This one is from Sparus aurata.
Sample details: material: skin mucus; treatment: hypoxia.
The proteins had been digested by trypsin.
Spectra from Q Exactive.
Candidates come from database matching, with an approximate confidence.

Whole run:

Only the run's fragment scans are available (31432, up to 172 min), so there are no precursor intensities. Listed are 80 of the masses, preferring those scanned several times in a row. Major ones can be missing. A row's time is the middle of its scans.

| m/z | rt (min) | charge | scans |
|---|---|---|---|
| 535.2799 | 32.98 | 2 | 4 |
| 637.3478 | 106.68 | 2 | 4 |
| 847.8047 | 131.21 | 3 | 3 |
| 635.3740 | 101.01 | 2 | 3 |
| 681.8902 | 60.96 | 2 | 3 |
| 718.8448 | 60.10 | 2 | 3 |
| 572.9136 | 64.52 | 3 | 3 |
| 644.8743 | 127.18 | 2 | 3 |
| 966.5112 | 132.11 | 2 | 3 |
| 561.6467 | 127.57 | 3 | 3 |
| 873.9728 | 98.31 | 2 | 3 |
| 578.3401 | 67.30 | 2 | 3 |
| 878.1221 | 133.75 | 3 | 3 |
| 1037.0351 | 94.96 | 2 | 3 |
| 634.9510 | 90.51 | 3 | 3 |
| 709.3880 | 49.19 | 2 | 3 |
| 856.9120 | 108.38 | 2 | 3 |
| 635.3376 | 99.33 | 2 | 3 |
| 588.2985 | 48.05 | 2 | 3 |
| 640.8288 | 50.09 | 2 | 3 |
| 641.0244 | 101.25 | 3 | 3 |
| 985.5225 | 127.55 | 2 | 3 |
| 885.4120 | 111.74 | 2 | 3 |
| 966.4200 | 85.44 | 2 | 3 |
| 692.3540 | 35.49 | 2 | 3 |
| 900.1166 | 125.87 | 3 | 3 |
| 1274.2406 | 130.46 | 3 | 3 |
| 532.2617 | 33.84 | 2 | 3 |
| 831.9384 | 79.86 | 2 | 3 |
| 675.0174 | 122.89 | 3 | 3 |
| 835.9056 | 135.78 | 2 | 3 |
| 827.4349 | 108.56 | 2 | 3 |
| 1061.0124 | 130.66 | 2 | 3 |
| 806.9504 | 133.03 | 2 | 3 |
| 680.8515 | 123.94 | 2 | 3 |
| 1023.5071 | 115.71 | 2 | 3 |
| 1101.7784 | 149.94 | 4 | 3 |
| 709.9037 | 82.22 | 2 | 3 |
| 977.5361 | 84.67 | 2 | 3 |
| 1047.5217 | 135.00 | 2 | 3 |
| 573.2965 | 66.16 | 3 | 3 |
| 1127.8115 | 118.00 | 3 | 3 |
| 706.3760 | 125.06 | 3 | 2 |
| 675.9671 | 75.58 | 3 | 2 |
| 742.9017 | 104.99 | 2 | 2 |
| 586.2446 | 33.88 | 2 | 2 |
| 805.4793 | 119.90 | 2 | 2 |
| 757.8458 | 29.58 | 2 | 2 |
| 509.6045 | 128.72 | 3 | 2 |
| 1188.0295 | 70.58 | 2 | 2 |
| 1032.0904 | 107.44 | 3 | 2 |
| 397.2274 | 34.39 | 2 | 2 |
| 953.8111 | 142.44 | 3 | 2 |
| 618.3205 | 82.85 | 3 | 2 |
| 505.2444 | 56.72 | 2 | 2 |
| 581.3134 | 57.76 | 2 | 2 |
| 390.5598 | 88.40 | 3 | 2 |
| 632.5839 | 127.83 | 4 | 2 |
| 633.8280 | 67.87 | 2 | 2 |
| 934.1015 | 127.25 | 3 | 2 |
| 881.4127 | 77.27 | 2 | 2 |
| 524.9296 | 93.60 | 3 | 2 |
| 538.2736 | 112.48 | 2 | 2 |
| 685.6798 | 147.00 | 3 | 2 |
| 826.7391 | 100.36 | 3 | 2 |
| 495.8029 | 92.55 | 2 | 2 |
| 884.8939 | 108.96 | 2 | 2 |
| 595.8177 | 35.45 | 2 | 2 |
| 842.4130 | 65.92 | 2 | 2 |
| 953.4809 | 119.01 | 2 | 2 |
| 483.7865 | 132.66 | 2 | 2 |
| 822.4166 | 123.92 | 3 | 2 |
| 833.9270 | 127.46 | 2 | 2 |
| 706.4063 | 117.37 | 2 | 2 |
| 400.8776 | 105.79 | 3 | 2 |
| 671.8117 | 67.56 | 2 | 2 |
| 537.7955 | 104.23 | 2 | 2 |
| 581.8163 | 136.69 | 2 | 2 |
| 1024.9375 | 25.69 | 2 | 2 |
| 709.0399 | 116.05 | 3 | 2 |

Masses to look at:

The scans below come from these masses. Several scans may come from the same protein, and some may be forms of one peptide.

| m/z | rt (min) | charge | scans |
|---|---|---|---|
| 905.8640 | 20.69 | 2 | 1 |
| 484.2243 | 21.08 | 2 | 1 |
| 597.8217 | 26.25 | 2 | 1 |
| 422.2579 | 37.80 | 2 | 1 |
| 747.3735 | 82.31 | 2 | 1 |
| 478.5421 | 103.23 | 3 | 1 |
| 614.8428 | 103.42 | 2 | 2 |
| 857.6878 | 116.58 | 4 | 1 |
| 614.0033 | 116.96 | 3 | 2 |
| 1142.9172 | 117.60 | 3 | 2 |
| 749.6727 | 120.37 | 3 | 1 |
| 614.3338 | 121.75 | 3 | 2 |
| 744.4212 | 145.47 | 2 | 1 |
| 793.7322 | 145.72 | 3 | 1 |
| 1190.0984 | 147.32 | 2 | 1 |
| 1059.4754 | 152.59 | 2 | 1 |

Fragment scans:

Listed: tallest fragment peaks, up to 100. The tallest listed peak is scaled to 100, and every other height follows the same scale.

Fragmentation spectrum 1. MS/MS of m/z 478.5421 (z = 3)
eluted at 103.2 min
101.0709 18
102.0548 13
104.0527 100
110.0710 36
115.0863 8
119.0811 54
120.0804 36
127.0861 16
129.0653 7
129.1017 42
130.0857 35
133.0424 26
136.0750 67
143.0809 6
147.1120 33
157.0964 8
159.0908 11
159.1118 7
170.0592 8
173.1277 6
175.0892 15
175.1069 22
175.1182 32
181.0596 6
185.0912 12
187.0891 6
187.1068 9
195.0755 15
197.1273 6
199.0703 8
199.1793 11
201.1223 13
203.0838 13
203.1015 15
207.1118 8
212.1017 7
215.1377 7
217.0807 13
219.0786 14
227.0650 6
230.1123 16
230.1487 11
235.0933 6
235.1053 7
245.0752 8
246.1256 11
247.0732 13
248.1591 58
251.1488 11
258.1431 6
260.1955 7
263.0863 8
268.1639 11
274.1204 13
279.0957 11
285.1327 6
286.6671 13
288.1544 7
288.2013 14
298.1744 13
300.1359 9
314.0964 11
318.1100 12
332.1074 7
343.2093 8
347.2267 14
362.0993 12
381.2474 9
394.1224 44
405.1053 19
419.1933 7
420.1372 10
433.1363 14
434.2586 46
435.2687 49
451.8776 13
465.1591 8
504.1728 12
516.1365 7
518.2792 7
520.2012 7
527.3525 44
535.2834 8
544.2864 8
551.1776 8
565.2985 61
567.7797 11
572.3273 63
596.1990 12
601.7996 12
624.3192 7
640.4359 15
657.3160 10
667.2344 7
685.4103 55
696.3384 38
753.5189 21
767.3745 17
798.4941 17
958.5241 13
Matches:
#1 YDDMAAAMMSVTK (high)
Source protein: Tyrosine 3-monooxygenase/tryptophan 5-monooxygenase activation protein, beta polypeptide like (LOC115567184, A0A671V5M6)
Annotated peaks: 147.1120 -> y1, 248.1591 -> y2, 347.2267 -> y3, 434.2586 -> y4, 565.2985 -> y5, 696.3384 -> y6, 767.3745 -> y7, 279.0957 -> b2, 394.1224 -> b3, 596.1990 -> b5, 667.2344 -> b6, 129.1017 -> y1-18, 130.0857 -> y1-17, 230.1487 -> y2-18, 274.1204 -> int MAA, 288.1544 -> int SVT, 318.1100 -> int DMA, 362.0993 -> int DDM, 419.1933 -> int MSVT, 433.1363 -> int DDMA, 104.0527 -> Imm-M, 136.0750 -> Imm-Y
Probably co-isolated: TQDEC[Carbamidomethyl]ILHFLR, charge 3, m/z 477.91; its peaks: 175.1182 -> y1, 230.1123 -> b2, 288.2013 -> y2, 435.2687 -> y3, 572.3273 -> y4, 685.4103 -> y5, 798.4941 -> y6, 958.5241 -> y7

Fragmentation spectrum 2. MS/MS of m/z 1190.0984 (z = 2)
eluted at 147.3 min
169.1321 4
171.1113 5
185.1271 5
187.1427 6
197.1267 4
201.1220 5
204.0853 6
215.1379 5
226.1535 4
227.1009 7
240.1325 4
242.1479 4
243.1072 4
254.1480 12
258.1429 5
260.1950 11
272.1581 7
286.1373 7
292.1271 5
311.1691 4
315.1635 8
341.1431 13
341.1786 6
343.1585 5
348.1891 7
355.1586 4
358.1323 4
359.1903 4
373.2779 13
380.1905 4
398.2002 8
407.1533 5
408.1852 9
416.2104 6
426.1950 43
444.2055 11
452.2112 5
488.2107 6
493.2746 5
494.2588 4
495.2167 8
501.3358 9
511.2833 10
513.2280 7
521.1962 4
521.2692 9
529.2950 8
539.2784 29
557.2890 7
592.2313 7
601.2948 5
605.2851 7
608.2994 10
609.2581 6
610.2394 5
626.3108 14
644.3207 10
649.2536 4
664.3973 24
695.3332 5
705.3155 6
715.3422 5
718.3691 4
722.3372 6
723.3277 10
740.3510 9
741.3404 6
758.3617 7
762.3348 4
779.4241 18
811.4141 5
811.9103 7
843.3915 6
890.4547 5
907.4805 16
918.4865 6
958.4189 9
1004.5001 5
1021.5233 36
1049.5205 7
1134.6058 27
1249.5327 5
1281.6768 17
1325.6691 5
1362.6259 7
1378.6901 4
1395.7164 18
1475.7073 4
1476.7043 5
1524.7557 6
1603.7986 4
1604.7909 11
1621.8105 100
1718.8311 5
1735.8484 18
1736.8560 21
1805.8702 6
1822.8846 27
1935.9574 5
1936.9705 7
Matches:
#1 DGLGTLSNPENFLNQDYQLLK (high)
Source protein: Zgc:136872 (LOC115565930, A0A671WTC6)
Annotated peaks: 260.1950 -> y2, 373.2779 -> y3, 501.3358 -> y4, 664.3973 -> y5, 779.4241 -> y6, 907.4805 -> y7, 1021.5233 -> y8, 1134.6058 -> y9, 1281.6768 -> y10, 1395.7164 -> y11, 1524.7557 -> y12, 1621.8105 -> y13, 811.4141 -> y13(2+), 1735.8484 -> y14, 1822.8846 -> y15, 1935.9574 -> y16, 286.1373 -> b3, 343.1585 -> b4, 444.2055 -> b5, 557.2890 -> b6, 644.3207 -> b7, 758.3617 -> b8, 890.4547 -> y7-17, 1004.5001 -> y8-17, 1378.6901 -> y11-17, 1603.7986 -> y13-18, 1604.7909 -> y13-17, 1718.8311 -> y14-17, 1805.8702 -> y15-17, 426.1950 -> b5-18, 539.2784 -> b6-18, 626.3108 -> b7-18, 740.3510 -> b8-18, 741.3404 -> b8-17, 258.1429 -> a3, 315.1635 -> a4, 416.2104 -> a5, 529.2950 -> a6, 171.1113 -> int GL, 187.1427 -> int TL-28, 197.1267 -> int TL-18, 201.1220 -> int LS, 215.1379 -> int TL, 227.1009 -> int PE, 242.1479 -> int QL, 243.1072 -> int NQ, 254.1480 -> int LGT-18, 272.1581 -> int LGT, 292.1271 -> int YQ, 341.1431 -> int NPE, 358.1323 -> int NQD, 359.1903 -> int GTLS, 407.1533 -> int QDY, 488.2107 -> int PENF, 521.1962 -> int NQDY, 601.2948 -> int PENFL, 811.9103 -> y13(2+)+i, 1736.8560 -> y14+i, 1936.9705 -> y16+i

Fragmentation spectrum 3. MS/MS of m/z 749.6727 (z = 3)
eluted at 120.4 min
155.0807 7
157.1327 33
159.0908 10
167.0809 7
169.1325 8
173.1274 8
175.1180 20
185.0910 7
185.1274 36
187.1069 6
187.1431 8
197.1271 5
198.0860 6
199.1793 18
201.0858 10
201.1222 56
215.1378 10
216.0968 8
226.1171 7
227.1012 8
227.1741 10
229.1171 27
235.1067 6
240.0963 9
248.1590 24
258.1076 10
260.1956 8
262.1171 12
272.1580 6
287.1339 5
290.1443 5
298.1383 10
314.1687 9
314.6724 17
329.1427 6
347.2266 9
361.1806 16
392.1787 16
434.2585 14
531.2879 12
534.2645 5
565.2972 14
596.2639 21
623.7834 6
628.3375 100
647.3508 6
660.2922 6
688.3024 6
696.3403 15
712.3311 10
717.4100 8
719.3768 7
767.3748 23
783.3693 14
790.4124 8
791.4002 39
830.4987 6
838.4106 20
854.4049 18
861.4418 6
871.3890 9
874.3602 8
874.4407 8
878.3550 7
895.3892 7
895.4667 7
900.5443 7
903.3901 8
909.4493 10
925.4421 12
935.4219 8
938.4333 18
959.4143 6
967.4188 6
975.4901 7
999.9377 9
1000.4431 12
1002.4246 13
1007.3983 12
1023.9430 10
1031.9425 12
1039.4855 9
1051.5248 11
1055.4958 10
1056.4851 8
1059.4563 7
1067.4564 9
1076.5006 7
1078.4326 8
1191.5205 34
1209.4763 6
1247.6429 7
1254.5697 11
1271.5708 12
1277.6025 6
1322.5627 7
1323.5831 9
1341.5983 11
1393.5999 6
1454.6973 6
Relative to scan 1, the neutral mass is about 813.39 Da heavier. The peaks in common include that scan's y2, y3, y4 and y5.
Matches:
#1 LAEQAERYDDMAAAM[Oxidation]MSVTK (fairly high)
Source protein: Tyrosine 3-monooxygenase/tryptophan 5-monooxygenase activation protein, beta polypeptide like (LOC115567184, A0A671V5M6)
Annotated peaks: 248.1590 -> y2, 347.2266 -> y3, 434.2585 -> y4, 565.2972 -> y5, 712.3311 -> y6, 783.3693 -> y7, 854.4049 -> y8, 925.4421 -> y9, 1056.4851 -> y10, 903.3901 -> y16(2+), 967.4188 -> y17(2+), 1031.9425 -> y18(2+), 1067.4564 -> y19(2+), 185.1274 -> b2, 314.1687 -> b3, 1076.5006 -> b9, 1191.5205 -> b10, 596.2639 -> b10(2+), 1322.5627 -> b11, 1393.5999 -> b12, 790.4124 -> y8-64, 861.4418 -> y9-64, 871.3890 -> y16-64(2+), 935.4219 -> y17-64(2+), 999.9377 -> y18-64(2+), 688.3024 -> b12-18(2+), 157.1327 -> a2, 329.1427 -> int AEQ, 1000.4431 -> y18-64(2+)+i

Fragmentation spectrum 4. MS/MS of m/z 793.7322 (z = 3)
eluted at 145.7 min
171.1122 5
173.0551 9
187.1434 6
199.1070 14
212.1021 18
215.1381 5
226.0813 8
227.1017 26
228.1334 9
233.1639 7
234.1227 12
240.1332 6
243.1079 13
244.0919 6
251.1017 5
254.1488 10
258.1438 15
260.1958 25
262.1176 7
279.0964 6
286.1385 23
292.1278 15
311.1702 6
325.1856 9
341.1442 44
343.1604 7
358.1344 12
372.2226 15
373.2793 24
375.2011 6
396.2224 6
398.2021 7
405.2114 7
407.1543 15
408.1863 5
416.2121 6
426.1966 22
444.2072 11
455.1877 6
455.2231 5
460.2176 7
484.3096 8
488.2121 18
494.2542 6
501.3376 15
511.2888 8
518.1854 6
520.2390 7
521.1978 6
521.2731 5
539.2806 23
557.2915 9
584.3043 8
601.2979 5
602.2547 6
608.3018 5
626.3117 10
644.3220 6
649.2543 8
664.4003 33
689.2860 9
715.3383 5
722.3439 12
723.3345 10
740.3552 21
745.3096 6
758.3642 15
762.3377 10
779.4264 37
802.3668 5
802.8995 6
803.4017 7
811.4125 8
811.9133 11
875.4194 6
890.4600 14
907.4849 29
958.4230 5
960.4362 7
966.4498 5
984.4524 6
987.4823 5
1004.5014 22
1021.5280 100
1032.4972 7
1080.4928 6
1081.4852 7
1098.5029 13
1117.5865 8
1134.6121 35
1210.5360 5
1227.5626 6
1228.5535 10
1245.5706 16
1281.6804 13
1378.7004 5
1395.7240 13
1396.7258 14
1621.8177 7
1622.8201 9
The same neutral mass as scan 2, at another charge, but 2 min earlier. The peaks in common include that scan's y6, y7, y8, y9, y10, y11, y13 and y13(2+).
Matches:
#1 DGLGTLSNPENFLNQDYQLLK (high)
Source protein: Zgc:136872 (LOC115565930, A0A671WTC6)
Annotated peaks: 260.1958 -> y2, 373.2793 -> y3, 187.1434 -> y3(2+), 501.3376 -> y4, 664.4003 -> y5, 779.4264 -> y6, 907.4849 -> y7, 1021.5280 -> y8, 1134.6121 -> y9, 1281.6804 -> y10, 1395.7240 -> y11, 1621.8177 -> y13, 811.4125 -> y13(2+), 173.0551 -> b2, 286.1385 -> b3, 343.1604 -> b4, 444.2072 -> b5, 557.2915 -> b6, 644.3220 -> b7, 758.3642 -> b8, 984.4524 -> b10, 1098.5029 -> b11, 1245.5706 -> b12, 484.3096 -> y4-17, 890.4600 -> y7-17, 1004.5014 -> y8-17, 1117.5865 -> y9-17, 1378.7004 -> y11-17, 802.8995 -> y13-17(2+), 426.1966 -> b5-18, 539.2806 -> b6-18, 626.3117 -> b7-18, 740.3552 -> b8-18, 966.4498 -> b10-18, 1080.4928 -> b11-18, 1081.4852 -> b11-17, 1227.5626 -> b12-18, 1228.5535 -> b12-17, 258.1438 -> a3, 416.2121 -> a5, 171.1122 -> int GL, 199.1070 -> int PE-28, 212.1021 -> int NP, 215.1381 -> int TL, 226.0813 -> int EN-18, 227.1017 -> int PE, 228.1334 -> int LN, 234.1227 -> int NF-28, 243.1079 -> int NQ, 244.0919 -> int EN, 251.1017 -> int DY-28, 262.1176 -> int NF, 279.0964 -> int DY, 292.1278 -> int YQ, 341.1442 -> int NPE, 358.1344 -> int NQD, 375.2011 -> int NFL, 405.2114 -> int YQL, 407.1543 -> int QDY, 455.1877 -> int NPEN, 488.2121 -> int PENF, 520.2390 -> int DYQL, 521.1978 -> int NQDY, 601.2979 -> int PENFL, 715.3383 -> int PENFLN, 803.4017 -> y13-17(2+)+i, 811.9133 -> y13(2+)+i, 1396.7258 -> y11+i, 1622.8201 -> y13+i

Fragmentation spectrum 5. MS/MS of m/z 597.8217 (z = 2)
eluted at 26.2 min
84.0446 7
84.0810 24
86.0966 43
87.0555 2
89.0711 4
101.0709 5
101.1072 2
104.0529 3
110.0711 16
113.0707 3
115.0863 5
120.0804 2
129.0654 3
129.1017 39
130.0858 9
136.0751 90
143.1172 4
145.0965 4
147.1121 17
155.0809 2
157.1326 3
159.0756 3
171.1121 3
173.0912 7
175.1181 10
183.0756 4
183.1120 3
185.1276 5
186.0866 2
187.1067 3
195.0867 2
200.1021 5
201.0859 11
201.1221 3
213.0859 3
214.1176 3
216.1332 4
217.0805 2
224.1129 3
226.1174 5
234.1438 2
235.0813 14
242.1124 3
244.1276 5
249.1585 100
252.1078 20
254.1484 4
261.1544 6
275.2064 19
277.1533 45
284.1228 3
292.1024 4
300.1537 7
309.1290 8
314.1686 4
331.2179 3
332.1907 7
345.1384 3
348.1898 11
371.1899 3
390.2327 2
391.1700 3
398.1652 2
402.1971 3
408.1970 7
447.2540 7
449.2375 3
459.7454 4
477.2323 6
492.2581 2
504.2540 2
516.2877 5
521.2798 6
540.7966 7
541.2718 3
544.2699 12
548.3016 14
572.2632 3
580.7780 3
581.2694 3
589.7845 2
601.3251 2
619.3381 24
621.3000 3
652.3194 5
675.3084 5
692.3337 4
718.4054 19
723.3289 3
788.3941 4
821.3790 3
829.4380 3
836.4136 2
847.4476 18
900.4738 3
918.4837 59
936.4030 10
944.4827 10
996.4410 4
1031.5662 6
Matches:
#1 YLAEVATGDKK (high)
Source protein: Tyrosine 3-monooxygenase/tryptophan 5-monooxygenase activation protein, beta polypeptide like (LOC115567184, A0A671V5M6)
Annotated peaks: 147.1121 -> y1, 275.2064 -> y2, 390.2327 -> y3, 447.2540 -> y4, 548.3016 -> y5, 619.3381 -> y6, 718.4054 -> y7, 847.4476 -> y8, 918.4837 -> y9, 459.7454 -> y9(2+), 1031.5662 -> y10, 516.2877 -> y10(2+), 277.1533 -> b2, 348.1898 -> b3, 477.2323 -> b4, 129.1017 -> y1-18, 130.0858 -> y1-17, 601.3251 -> y6-18, 829.4380 -> y8-18, 900.4738 -> y9-18, 249.1585 -> a2, 449.2375 -> a4, 143.1172 -> int VA-28, 145.0965 -> int AT-28, 155.0809 -> int AT-18, 157.1326 -> int LA-28, 159.0756 -> int TG, 171.1121 -> int VA, 173.0912 -> int AT, 183.0756 -> int AE-18, 185.1276 -> int LA, 201.0859 -> int AE, 216.1332 -> int DK-28, 244.1276 -> int DK, 300.1537 -> int AEV, 314.1686 -> int LAE, 345.1384 -> int ATGD, 371.1899 -> int AEVA, 402.1971 -> int TGDK, 84.0446 -> Imm-E-18, 84.0810 -> Imm-K-17, 86.0966 -> Imm-L/I, 101.1072 -> Imm-K, 136.0751 -> Imm-Y

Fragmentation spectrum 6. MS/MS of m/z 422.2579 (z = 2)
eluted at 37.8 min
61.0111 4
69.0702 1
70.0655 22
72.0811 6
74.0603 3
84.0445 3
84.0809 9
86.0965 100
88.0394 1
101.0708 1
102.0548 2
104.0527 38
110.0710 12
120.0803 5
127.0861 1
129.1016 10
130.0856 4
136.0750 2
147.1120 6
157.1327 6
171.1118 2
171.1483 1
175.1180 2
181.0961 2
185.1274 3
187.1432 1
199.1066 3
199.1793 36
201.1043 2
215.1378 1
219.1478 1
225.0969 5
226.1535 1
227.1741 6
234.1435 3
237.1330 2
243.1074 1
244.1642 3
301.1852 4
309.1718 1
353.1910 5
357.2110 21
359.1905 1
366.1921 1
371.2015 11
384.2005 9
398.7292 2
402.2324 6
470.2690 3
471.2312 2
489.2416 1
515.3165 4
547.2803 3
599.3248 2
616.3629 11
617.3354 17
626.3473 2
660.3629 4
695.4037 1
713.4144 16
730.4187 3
Matches:
#1 LIFVHSK (high)
Source protein: Zgc:136872 (LOC115565930, A0A671WTC6)
Annotated peaks: 147.1120 -> y1, 234.1435 -> y2, 371.2015 -> y3, 470.2690 -> y4, 617.3354 -> y5, 309.1718 -> y5(2+), 730.4187 -> y6, 227.1741 -> b2, 129.1016 -> y1-18, 130.0856 -> y1-17, 353.1910 -> y3-18, 599.3248 -> y5-18, 199.1793 -> a2, 225.0969 -> int HS, 237.1330 -> int VH, 384.2005 -> int FVH, 471.2312 -> int FVHS, 72.0811 -> Imm-V, 84.0809 -> Imm-K-17, 86.0965 -> Imm-L/I, 110.0710 -> Imm-H, 120.0803 -> Imm-F
Probably co-isolated: MPTITGPK, charge 2, m/z 422.73; its peaks: 244.1642 -> y2, 301.1852 -> y3, 402.2324 -> y4, 515.3165 -> y5, 616.3629 -> y6, 713.4144 -> y7

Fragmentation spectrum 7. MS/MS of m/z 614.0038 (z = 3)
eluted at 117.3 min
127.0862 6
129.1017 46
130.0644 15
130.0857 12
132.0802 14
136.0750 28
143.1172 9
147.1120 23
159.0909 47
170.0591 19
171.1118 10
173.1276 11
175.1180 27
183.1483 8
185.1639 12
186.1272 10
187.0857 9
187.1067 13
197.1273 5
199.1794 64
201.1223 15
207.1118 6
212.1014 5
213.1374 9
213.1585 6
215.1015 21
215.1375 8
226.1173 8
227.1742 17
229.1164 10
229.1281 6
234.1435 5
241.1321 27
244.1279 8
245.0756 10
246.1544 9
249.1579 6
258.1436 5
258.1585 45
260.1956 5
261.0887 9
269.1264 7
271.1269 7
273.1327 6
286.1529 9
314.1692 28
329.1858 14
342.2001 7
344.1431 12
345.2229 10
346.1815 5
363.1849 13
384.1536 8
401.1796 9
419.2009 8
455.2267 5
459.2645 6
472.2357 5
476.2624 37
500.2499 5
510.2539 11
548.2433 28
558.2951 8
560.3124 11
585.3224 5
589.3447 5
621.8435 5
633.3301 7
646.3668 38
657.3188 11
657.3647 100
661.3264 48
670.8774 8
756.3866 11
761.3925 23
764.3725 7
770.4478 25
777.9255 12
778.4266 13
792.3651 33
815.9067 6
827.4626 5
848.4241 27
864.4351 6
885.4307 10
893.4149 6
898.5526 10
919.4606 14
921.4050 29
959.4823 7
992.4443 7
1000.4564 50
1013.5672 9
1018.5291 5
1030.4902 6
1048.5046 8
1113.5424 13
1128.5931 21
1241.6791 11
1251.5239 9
Matches:
#1 WVDVVIDDKLPTINGR (high)
Source protein: Zgc:136872 (LOC115565930, A0A671WTC6)
Annotated peaks: 175.1180 -> y1, 346.1815 -> y3, 459.2645 -> y4, 560.3124 -> y5, 657.3647 -> y6, 329.1858 -> y6(2+), 770.4478 -> y7, 1013.5672 -> y9, 1128.5931 -> y10, 1241.6791 -> y11, 670.8774 -> y12(2+), 777.9255 -> y14(2+), 827.4626 -> y15(2+), 286.1529 -> b2, 401.1796 -> b3, 500.2499 -> b4, 258.1585 -> a2, 314.1692 -> int VDV, 344.1431 -> int IDD, 472.2357 -> int IDDK, 159.0909 -> Imm-W, 778.4266 -> y14(2+)+i
Probably co-isolated: RFDEIMEASDGIMVAR, charge 3, m/z 613.96; its peaks: 246.1544 -> y2, 345.2229 -> y3, 419.2009 -> b3, 476.2624 -> y4, 548.2433 -> b4, 589.3447 -> y5, 646.3668 -> y6, 661.3264 -> b5, 761.3925 -> y7, 792.3651 -> b6, 848.4241 -> y8, 919.4606 -> y9, 921.4050 -> b7, 992.4443 -> b8, 1048.5046 -> y10, 1251.5239 -> b11

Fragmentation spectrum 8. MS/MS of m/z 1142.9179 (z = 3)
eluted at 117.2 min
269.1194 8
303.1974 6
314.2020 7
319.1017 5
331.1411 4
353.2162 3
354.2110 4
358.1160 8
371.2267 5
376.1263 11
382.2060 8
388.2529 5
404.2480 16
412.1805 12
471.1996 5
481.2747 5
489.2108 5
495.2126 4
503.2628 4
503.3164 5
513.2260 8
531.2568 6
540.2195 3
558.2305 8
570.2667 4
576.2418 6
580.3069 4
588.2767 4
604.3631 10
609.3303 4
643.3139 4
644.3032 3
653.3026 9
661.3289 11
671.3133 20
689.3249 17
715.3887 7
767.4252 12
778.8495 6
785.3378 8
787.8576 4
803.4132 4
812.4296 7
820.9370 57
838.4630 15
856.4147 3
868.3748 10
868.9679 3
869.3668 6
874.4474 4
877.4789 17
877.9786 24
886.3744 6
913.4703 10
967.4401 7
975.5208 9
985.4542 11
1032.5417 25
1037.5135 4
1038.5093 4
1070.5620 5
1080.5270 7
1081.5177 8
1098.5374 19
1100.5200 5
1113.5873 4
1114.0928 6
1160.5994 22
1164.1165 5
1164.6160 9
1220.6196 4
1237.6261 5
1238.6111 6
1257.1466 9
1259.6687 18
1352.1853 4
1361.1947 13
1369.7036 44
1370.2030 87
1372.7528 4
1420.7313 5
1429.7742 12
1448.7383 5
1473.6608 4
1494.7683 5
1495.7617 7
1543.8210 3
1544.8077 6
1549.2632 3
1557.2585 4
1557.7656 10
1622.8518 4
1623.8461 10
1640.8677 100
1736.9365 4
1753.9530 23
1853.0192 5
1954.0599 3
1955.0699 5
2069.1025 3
Matches:
#1 SLIGC[Carbamidomethyl]GTPQGETSANTVLPNGLVQGHAYTVTGVK (high)
Source protein: Zgc:136872 (LOC115565930, A0A671WTC6)
Annotated peaks: 303.1974 -> y3, 404.2480 -> y4, 503.3164 -> y5, 604.3631 -> y6, 767.4252 -> y7, 838.4630 -> y8, 975.5208 -> y9, 1032.5417 -> y10, 1160.5994 -> y11, 1259.6687 -> y12, 1372.7528 -> y13, 1429.7742 -> y14, 715.3887 -> y14(2+), 1543.8210 -> y15, 1640.8677 -> y16, 820.9370 -> y16(2+), 1753.9530 -> y17, 877.4789 -> y17(2+), 1853.0192 -> y18, 1954.0599 -> y19, 1113.5873 -> y22(2+), 1164.1165 -> y23(2+), 1257.1466 -> y25(2+), 1369.7036 -> y27(2+), 1448.7383 -> y29(2+), 1557.2585 -> y31(2+), 1038.5093 -> y31(3+), 314.2020 -> b3, 371.2267 -> b4, 531.2568 -> b5, 588.2767 -> b6, 689.3249 -> b7, 1473.6608 -> b15, 1622.8518 -> y16-18, 1623.8461 -> y16-17, 812.4296 -> y16-17(2+), 1736.9365 -> y17-17, 868.9679 -> y17-17(2+), 1361.1947 -> y27-17(2+), 353.2162 -> b4-18, 570.2667 -> b6-18, 671.3133 -> b7-18, 503.2628 -> a5, 661.3289 -> a7, 331.1411 -> int IGC[Carbamidomethyl], 376.1263 -> int GC[Carbamidomethyl]GT, 382.2060 -> int LPNG, 412.1805 -> int PQGE, 481.2747 -> int PNGLV, 513.2260 -> int PQGET, 609.3303 -> int PNGLVQ, 877.9786 -> y17(2+)+i, 1114.0928 -> y22(2+)+i, 1164.6160 -> y23(2+)+i, 1370.2030 -> y27(2+)+i, 1557.7656 -> y31(2+)+i, 1955.0699 -> y19+i

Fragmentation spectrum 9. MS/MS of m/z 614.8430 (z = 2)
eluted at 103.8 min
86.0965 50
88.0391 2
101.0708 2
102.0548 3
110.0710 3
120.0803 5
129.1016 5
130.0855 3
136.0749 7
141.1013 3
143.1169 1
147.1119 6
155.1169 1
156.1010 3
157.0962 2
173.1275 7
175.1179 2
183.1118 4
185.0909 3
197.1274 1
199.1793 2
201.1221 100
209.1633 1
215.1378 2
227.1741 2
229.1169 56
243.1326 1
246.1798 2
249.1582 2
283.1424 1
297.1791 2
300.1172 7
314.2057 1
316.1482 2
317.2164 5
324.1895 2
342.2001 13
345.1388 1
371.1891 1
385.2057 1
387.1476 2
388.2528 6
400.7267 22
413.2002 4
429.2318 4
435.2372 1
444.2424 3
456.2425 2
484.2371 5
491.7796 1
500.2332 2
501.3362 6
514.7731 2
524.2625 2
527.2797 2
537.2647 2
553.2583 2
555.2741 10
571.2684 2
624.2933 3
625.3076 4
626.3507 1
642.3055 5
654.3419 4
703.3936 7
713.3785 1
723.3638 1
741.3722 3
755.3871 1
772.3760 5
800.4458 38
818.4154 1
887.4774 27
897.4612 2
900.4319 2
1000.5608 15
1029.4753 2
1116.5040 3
Matches:
#1 DILSPSDLAAVK (high)
Source protein: Zgc:136872 (LOC115565930, A0A671WTC6)
Annotated peaks: 147.1119 -> y1, 246.1798 -> y2, 317.2164 -> y3, 388.2528 -> y4, 501.3362 -> y5, 703.3936 -> y7, 800.4458 -> y8, 400.7267 -> y8(2+), 887.4774 -> y9, 444.2424 -> y9(2+), 1000.5608 -> y10, 229.1169 -> b2, 342.2001 -> b3, 429.2318 -> b4, 129.1016 -> y1-18, 130.0855 -> y1-17, 435.2372 -> y9-18(2+), 491.7796 -> y10-18(2+), 324.1895 -> b3-18, 88.0391 -> a1, 201.1221 -> a2, 314.2057 -> a3, 157.0962 -> int SP-28, 185.0909 -> int SP, 199.1793 -> int IL-28, 227.1741 -> int IL, 300.1172 -> int PSD, 316.1482 -> int SDL, 371.1891 -> int DLAA, 385.2057 -> int LSPS, 387.1476 -> int SPSD, 413.2002 -> int PSDL, 484.2371 -> int PSDLA, 555.2741 -> int PSDLAA, 86.0965 -> Imm-L/I

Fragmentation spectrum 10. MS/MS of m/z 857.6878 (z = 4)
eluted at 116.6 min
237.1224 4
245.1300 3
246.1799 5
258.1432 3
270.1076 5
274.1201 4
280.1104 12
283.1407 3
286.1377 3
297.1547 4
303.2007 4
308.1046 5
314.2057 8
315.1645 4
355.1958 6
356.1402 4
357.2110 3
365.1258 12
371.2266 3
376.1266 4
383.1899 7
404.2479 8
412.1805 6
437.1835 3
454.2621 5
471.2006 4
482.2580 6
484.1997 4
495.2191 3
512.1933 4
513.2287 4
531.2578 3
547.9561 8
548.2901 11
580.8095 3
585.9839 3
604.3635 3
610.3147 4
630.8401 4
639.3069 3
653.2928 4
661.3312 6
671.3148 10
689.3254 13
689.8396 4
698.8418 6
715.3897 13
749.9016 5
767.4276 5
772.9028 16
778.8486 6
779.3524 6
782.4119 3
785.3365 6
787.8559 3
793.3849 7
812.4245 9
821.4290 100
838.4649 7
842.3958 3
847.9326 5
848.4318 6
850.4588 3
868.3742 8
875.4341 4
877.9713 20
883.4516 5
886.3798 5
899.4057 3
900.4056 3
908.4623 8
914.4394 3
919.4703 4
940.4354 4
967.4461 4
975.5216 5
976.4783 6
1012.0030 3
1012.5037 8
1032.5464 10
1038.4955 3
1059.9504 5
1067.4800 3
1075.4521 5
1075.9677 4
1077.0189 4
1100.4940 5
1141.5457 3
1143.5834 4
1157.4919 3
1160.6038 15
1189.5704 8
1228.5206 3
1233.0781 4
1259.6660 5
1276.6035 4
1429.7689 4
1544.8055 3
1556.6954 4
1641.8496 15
Relative to scan 8, the neutral mass is about 0.99 Da heavier. Shared peaks include scan 8's y7, y8, y9, y10, y11, y12, y14 and y14(2+). Shifted by that mass, divided by the ion's charge: scan 8's y15 to 1544.8055, y16 to 1641.8496, y16(2+) to 821.4290, y17(2+) to 877.9713.
Matches:
#1 SLIGC[Carbamidomethyl]GTPQGETSANTVLPN[Deamidated]GLVQGHAYTVTGVK (high)
Source protein: Zgc:136872 (LOC115565930, A0A671WTC6)
Annotated peaks: 246.1799 -> y2, 303.2007 -> y3, 404.2479 -> y4, 604.3635 -> y6, 767.4276 -> y7, 838.4649 -> y8, 975.5216 -> y9, 1032.5464 -> y10, 1160.6038 -> y11, 580.8095 -> y11(2+), 1259.6660 -> y12, 1429.7689 -> y14, 715.3897 -> y14(2+), 1544.8055 -> y15, 772.9028 -> y15(2+), 1641.8496 -> y16, 821.4290 -> y16(2+), 547.9561 -> y16(3+), 877.9713 -> y17(2+), 314.2057 -> b3, 371.2266 -> b4, 531.2578 -> b5, 689.3254 -> b7, 914.4394 -> b9, 1100.4940 -> b11, 1143.5834 -> y11-17, 812.4245 -> y16-18(2+), 671.3148 -> b7-18, 1556.6954 -> b16-18, 661.3312 -> a7, 258.1432 -> int VTG, 270.1076 -> int PN[Deamidated]G, 283.1407 -> int PQG, 286.1377 -> int N[Deamidated]GL, 297.1547 -> int NTV-18, 315.1645 -> int NTV, 357.2110 -> int VTGV, 376.1266 -> int GC[Carbamidomethyl]GT, 383.1899 -> int LPN[Deamidated]G, 412.1805 -> int PQGE, 482.2580 -> int PN[Deamidated]GLV, 513.2287 -> int PQGET, 610.3147 -> int PN[Deamidated]GLVQ, 548.2901 -> y16(3+)+i

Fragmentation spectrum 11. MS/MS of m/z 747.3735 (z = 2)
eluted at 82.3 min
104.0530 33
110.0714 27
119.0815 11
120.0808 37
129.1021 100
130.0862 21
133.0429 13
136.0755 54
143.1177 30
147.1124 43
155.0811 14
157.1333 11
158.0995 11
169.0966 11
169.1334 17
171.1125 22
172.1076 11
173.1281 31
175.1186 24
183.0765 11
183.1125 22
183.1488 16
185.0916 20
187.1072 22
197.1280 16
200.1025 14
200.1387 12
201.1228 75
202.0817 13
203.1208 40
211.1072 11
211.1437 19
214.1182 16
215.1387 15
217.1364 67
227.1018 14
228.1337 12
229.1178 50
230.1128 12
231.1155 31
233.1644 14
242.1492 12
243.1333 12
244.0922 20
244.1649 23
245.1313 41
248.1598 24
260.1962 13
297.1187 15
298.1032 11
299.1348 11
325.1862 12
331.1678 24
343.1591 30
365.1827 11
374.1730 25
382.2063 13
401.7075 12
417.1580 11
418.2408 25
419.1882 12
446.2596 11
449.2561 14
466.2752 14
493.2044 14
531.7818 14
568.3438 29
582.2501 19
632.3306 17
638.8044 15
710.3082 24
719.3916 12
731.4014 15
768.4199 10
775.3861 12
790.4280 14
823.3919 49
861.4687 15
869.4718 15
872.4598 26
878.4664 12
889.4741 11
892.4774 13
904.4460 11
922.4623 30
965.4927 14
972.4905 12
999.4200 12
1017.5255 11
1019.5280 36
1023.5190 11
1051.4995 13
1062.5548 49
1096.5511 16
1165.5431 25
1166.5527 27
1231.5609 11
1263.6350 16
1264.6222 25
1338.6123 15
Matches:
#1 MVSNPSFVVDGVSR (high)
Source protein: Zgc:136872 (LOC115565930, A0A671WTC6)
Annotated peaks: 175.1186 -> y1, 418.2408 -> y4, 632.3306 -> y6, 731.4014 -> y7, 878.4664 -> y8, 965.4927 -> y9, 1062.5548 -> y10, 531.7818 -> y10(2+), 1263.6350 -> y12, 231.1155 -> b2, 203.1208 -> a2, 104.0530 -> Imm-M, 120.0808 -> Imm-F

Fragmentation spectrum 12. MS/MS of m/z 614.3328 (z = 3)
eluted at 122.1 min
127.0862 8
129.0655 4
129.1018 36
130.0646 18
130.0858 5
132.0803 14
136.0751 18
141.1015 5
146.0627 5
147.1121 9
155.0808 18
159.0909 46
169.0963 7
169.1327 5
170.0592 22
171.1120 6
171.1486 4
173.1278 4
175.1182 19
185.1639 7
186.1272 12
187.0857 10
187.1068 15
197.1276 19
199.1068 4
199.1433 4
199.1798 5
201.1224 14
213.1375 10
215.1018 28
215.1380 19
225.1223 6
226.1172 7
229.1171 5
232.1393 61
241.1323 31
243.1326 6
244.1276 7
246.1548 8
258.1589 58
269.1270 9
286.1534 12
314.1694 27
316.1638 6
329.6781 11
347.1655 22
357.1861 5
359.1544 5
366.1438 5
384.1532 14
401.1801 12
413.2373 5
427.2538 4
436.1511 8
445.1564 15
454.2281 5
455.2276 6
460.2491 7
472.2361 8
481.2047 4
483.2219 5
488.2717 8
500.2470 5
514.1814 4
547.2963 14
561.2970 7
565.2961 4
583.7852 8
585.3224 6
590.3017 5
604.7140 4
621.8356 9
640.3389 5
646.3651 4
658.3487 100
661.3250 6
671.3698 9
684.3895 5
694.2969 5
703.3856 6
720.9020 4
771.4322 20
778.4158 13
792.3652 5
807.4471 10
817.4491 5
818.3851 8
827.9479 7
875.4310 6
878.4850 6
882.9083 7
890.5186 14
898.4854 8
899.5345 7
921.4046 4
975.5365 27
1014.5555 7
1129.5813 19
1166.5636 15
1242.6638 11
Against scan 7, the neutral mass is about 0.99 Da heavier. Recurring here: that scan's b2, b3, b4 and y1. Moved by the same mass, divided by the ion's charge: scan 7's y3 to 347.1655, y4 to 460.2491, y5 to 561.2970, y6 to 658.3487, y6(2+) to 329.6781.
Matches:
#1 WVDVVIDDKLPTIN[Deamidated]GR (high)
Source protein: Zgc:136872 (LOC115565930, A0A671WTC6)
Annotated peaks: 175.1182 -> y1, 232.1393 -> y2, 347.1655 -> y3, 460.2491 -> y4, 561.2970 -> y5, 658.3487 -> y6, 329.6781 -> y6(2+), 771.4322 -> y7, 899.5345 -> y8, 1014.5555 -> y9, 1129.5813 -> y10, 565.2961 -> y10(2+), 1242.6638 -> y11, 621.8356 -> y11(2+), 671.3698 -> y12(2+), 720.9020 -> y13(2+), 778.4158 -> y14(2+), 827.9479 -> y15(2+), 286.1534 -> b2, 401.1801 -> b3, 500.2470 -> b4, 640.3389 -> y6-18, 258.1589 -> a2, 314.1694 -> int VDV, 359.1544 -> int DDK, 413.2373 -> int VDVV, 427.2538 -> int DVVI, 472.2361 -> int IDDK, 159.0909 -> Imm-W

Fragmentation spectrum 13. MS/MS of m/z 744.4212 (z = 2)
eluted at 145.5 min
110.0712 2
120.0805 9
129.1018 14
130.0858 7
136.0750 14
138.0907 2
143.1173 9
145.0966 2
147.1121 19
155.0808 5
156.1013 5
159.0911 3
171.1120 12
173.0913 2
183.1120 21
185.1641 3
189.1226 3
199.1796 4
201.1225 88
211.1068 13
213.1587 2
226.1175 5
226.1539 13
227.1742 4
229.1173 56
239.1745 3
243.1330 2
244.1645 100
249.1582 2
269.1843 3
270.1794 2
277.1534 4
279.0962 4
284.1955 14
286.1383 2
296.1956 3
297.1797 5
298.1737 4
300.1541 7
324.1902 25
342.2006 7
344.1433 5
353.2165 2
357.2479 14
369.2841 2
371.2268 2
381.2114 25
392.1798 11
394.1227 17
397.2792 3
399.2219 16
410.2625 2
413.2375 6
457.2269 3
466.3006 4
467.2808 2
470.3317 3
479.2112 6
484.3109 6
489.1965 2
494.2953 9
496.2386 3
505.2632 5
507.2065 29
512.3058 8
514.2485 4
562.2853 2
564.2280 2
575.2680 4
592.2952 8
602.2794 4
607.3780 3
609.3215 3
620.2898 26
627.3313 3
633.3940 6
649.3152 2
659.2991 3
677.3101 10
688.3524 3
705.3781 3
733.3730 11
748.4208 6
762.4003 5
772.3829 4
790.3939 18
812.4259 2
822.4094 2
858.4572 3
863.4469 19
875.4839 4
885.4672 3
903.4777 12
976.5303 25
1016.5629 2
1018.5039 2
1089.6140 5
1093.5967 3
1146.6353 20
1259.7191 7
Matches:
#1 EVLGLLDDYLIPK (high)
Source protein: Tyrosine 3-monooxygenase/tryptophan 5-monooxygenase activation protein, beta polypeptide like (LOC115567184, A0A671V5M6)
Annotated peaks: 147.1121 -> y1, 244.1645 -> y2, 357.2479 -> y3, 470.3317 -> y4, 633.3940 -> y5, 748.4208 -> y6, 863.4469 -> y7, 976.5303 -> y8, 1089.6140 -> y9, 1146.6353 -> y10, 1259.7191 -> y11, 229.1173 -> b2, 342.2006 -> b3, 399.2219 -> b4, 512.3058 -> b5, 1018.5039 -> b9, 129.1018 -> y1-18, 130.0858 -> y1-17, 226.1539 -> y2-18, 211.1068 -> b2-18, 324.1902 -> b3-18, 381.2114 -> b4-18, 494.2953 -> b5-18, 607.3780 -> b6-18, 201.1225 -> a2, 371.2268 -> a4, 484.3109 -> a5, 143.1173 -> int LG-28, 171.1120 -> int LG, 185.1641 -> int VL-28, 199.1796 -> int LL-28, 213.1587 -> int VL, 227.1742 -> int LL, 249.1582 -> int YL-28, 270.1794 -> int VLG, 277.1534 -> int YL, 279.0962 -> int DY, 284.1955 -> int LGL, 344.1433 -> int LDD, 392.1798 -> int DYL, 394.1227 -> int DDY, 397.2792 -> int LGLL, 457.2269 -> int LLDD, 505.2632 -> int DYLI, 507.2065 -> int LDDY, 136.0750 -> Imm-Y

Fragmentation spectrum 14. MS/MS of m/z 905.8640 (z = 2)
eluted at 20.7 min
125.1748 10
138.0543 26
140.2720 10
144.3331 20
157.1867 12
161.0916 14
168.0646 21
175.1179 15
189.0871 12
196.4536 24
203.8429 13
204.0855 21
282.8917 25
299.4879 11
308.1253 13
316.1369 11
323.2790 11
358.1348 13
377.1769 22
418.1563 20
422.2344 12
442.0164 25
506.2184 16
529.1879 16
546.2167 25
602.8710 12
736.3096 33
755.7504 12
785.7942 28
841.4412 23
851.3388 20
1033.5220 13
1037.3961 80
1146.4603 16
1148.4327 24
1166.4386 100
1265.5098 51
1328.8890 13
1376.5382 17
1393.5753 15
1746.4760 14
Matches:
#1 TSDNQVEGEDTEESRD (high)
Source protein: Tyrosine 3-monooxygenase/tryptophan 5-monooxygenase activation protein, beta polypeptide like (LOC115567184, A0A671V5M6)
Annotated peaks: 377.1769 -> y3, 506.2184 -> y4, 736.3096 -> y6, 851.3388 -> y7, 1037.3961 -> y9, 1166.4386 -> y10, 1265.5098 -> y11, 1393.5753 -> y12, 189.0871 -> b2, 418.1563 -> b4, 546.2167 -> b5, 1148.4327 -> y10-18, 1376.5382 -> y12-17, 529.1879 -> b5-17, 161.0916 -> a2, 358.1348 -> int DNQ

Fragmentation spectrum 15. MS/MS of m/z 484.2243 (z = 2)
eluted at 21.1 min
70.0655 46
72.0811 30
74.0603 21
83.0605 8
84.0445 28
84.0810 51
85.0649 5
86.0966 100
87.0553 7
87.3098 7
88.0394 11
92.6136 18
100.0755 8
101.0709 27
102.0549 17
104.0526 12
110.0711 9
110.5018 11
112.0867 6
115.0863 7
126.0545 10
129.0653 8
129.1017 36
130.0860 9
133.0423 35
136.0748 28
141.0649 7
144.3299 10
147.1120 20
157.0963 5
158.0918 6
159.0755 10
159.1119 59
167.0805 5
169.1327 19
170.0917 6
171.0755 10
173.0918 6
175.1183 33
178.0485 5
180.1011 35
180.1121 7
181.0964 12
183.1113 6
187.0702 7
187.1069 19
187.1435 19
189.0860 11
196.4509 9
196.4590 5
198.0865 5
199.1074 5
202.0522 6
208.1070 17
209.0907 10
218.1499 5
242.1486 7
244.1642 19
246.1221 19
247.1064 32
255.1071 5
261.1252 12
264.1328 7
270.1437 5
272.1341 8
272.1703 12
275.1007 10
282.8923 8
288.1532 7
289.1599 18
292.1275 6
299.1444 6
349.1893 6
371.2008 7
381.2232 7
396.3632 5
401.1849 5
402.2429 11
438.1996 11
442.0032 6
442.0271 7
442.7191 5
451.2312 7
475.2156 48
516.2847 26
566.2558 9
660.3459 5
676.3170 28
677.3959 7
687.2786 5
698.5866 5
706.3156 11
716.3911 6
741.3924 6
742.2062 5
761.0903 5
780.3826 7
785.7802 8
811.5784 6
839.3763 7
Matches:
#1 QYC[Carbamidomethyl]NINR (high)
Source protein: Zgc:136872 (LOC115565930, A0A671WTC6)
Annotated peaks: 175.1183 -> y1, 289.1599 -> y2, 402.2429 -> y3, 516.2847 -> y4, 676.3170 -> y5, 839.3763 -> y6, 292.1275 -> b2, 158.0918 -> y1-17, 272.1341 -> y2-17, 275.1007 -> b2-17, 101.0709 -> a1, 264.1328 -> a2, 475.2156 -> precursor-18(2+), 84.0445 -> Imm-Q-17, 86.0966 -> Imm-L/I, 87.0553 -> Imm-N, 112.0867 -> Imm-R-17, 133.0423 -> Imm-C(cam), 136.0748 -> Imm-Y

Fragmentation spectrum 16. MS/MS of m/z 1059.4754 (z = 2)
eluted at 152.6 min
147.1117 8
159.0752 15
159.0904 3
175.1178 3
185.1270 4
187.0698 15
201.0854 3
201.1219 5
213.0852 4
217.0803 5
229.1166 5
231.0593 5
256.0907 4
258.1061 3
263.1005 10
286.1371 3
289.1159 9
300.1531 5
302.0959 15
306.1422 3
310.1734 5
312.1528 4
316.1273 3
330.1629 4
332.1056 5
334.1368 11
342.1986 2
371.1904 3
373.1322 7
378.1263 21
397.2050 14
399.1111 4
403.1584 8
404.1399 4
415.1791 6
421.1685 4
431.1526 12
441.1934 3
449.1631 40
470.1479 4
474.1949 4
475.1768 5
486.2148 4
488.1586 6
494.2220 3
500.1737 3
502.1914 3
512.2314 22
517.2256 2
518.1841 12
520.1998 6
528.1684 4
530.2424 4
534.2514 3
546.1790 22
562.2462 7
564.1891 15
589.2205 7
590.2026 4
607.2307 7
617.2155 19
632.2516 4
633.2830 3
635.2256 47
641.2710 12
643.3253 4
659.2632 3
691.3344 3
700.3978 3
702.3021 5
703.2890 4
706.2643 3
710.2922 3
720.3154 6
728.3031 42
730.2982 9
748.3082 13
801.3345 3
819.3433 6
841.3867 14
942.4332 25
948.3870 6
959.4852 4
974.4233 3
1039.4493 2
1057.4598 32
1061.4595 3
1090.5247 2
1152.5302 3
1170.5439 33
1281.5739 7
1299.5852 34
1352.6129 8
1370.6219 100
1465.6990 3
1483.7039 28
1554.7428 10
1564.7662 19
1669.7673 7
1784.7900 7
Matches:
#1 N[Deamidated]AFDDAIAELDTLSEDSYK (high)
Source protein: Tyrosine 3-monooxygenase/tryptophan 5-monooxygenase activation protein, beta polypeptide like (LOC115567184, A0A671V5M6)
Annotated peaks: 147.1117 -> y1, 310.1734 -> y2, 397.2050 -> y3, 512.2314 -> y4, 641.2710 -> y5, 728.3031 -> y6, 841.3867 -> y7, 942.4332 -> y8, 1057.4598 -> y9, 1170.5439 -> y10, 1299.5852 -> y11, 1370.6219 -> y12, 1483.7039 -> y13, 1554.7428 -> y14, 1669.7673 -> y15, 1784.7900 -> y16, 187.0698 -> b2, 334.1368 -> b3, 449.1631 -> b4, 564.1891 -> b5, 635.2256 -> b6, 748.3082 -> b7, 819.3433 -> b8, 948.3870 -> b9, 494.2220 -> y4-18, 710.2922 -> y6-18, 1039.4493 -> y9-18, 1152.5302 -> y10-18, 1281.5739 -> y11-18, 1352.6129 -> y12-18, 1465.6990 -> y13-18, 316.1273 -> b3-18, 431.1526 -> b4-18, 546.1790 -> b5-18, 617.2155 -> b6-18, 730.2982 -> b7-18, 801.3345 -> b8-18, 159.0752 -> a2, 306.1422 -> a3, 421.1685 -> a4, 607.2307 -> a6, 720.3154 -> a7, 185.1270 -> int AI, 201.0854 -> int AE, 201.1219 -> int LS, 217.0803 -> int DT, 229.1166 -> int LD, 231.0593 -> int DD, 263.1005 -> int FD, 300.1531 -> int DAI, 302.0959 -> int DDA, 312.1528 -> int LDT-18, 330.1629 -> int LDT, 332.1056 -> int SED, 371.1904 -> int DAIA, 378.1263 -> int FDD, 415.1791 -> int DDAI

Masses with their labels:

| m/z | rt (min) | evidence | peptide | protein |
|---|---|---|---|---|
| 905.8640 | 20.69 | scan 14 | TSDNQVEGEDTEESRD | Tyrosine 3-monooxygenase/tryptophan 5-monooxygenase activation protein, beta polypeptide like (A0A671V5M6) |
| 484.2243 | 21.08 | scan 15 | QYC[Carbamidomethyl]NINR | Zgc:136872 (A0A671WTC6) |
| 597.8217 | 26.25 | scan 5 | YLAEVATGDKK | Tyrosine 3-monooxygenase/tryptophan 5-monooxygenase activation protein, beta polypeptide like (A0A671V5M6) |
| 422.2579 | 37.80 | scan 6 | LIFVHSK | Zgc:136872 (A0A671WTC6) |
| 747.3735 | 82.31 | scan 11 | MVSNPSFVVDGVSR | Zgc:136872 (A0A671WTC6) |
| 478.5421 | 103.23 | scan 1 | YDDMAAAMMSVTK | Tyrosine 3-monooxygenase/tryptophan 5-monooxygenase activation protein, beta polypeptide like (A0A671V5M6) |
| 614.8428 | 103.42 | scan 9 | DILSPSDLAAVK | Zgc:136872 (A0A671WTC6) |
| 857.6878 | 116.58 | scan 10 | SLIGC[Carbamidomethyl]GTPQGETSANTVLPN[Deamidated]GLVQGHAYTVTGVK | Zgc:136872 (A0A671WTC6) |
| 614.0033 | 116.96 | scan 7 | WVDVVIDDKLPTINGR | Zgc:136872 (A0A671WTC6) |
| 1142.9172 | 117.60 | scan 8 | SLIGC[Carbamidomethyl]GTPQGETSANTVLPNGLVQGHAYTVTGVK | Zgc:136872 (A0A671WTC6) |
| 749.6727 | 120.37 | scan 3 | LAEQAERYDDMAAAM[Oxidation]MSVTK | Tyrosine 3-monooxygenase/tryptophan 5-monooxygenase activation protein, beta polypeptide like (A0A671V5M6) |
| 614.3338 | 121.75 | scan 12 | WVDVVIDDKLPTIN[Deamidated]GR | Zgc:136872 (A0A671WTC6) |
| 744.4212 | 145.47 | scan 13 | EVLGLLDDYLIPK | Tyrosine 3-monooxygenase/tryptophan 5-monooxygenase activation protein, beta polypeptide like (A0A671V5M6) |
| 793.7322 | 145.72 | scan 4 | DGLGTLSNPENFLNQDYQLLK | Zgc:136872 (A0A671WTC6) |
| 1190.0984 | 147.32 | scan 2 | DGLGTLSNPENFLNQDYQLLK | Zgc:136872 (A0A671WTC6) |
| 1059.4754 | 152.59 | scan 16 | N[Deamidated]AFDDAIAELDTLSEDSYK | Tyrosine 3-monooxygenase/tryptophan 5-monooxygenase activation protein, beta polypeptide like (A0A671V5M6) |

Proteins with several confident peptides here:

- Scans 1, 3, 5, 13, 14 and 16: 6 peptides of Tyrosine 3-monooxygenase/tryptophan 5-monooxygenase activation protein, beta polypeptide like (LOC115567184, A0A671V5M6). These scans cover residues 15-34, 100-112, 132-142, 198-216 and 233-248 of its 248 residues.
- Scans 2, 4, 6, 7, 8, 9, 10, 11, 12 and 15: 7 peptides of Zgc:136872 (LOC115565930, A0A671WTC6). These scans cover residues 18-45, 63-74, 81-94, 149-171 and 236-269 of its 628 residues.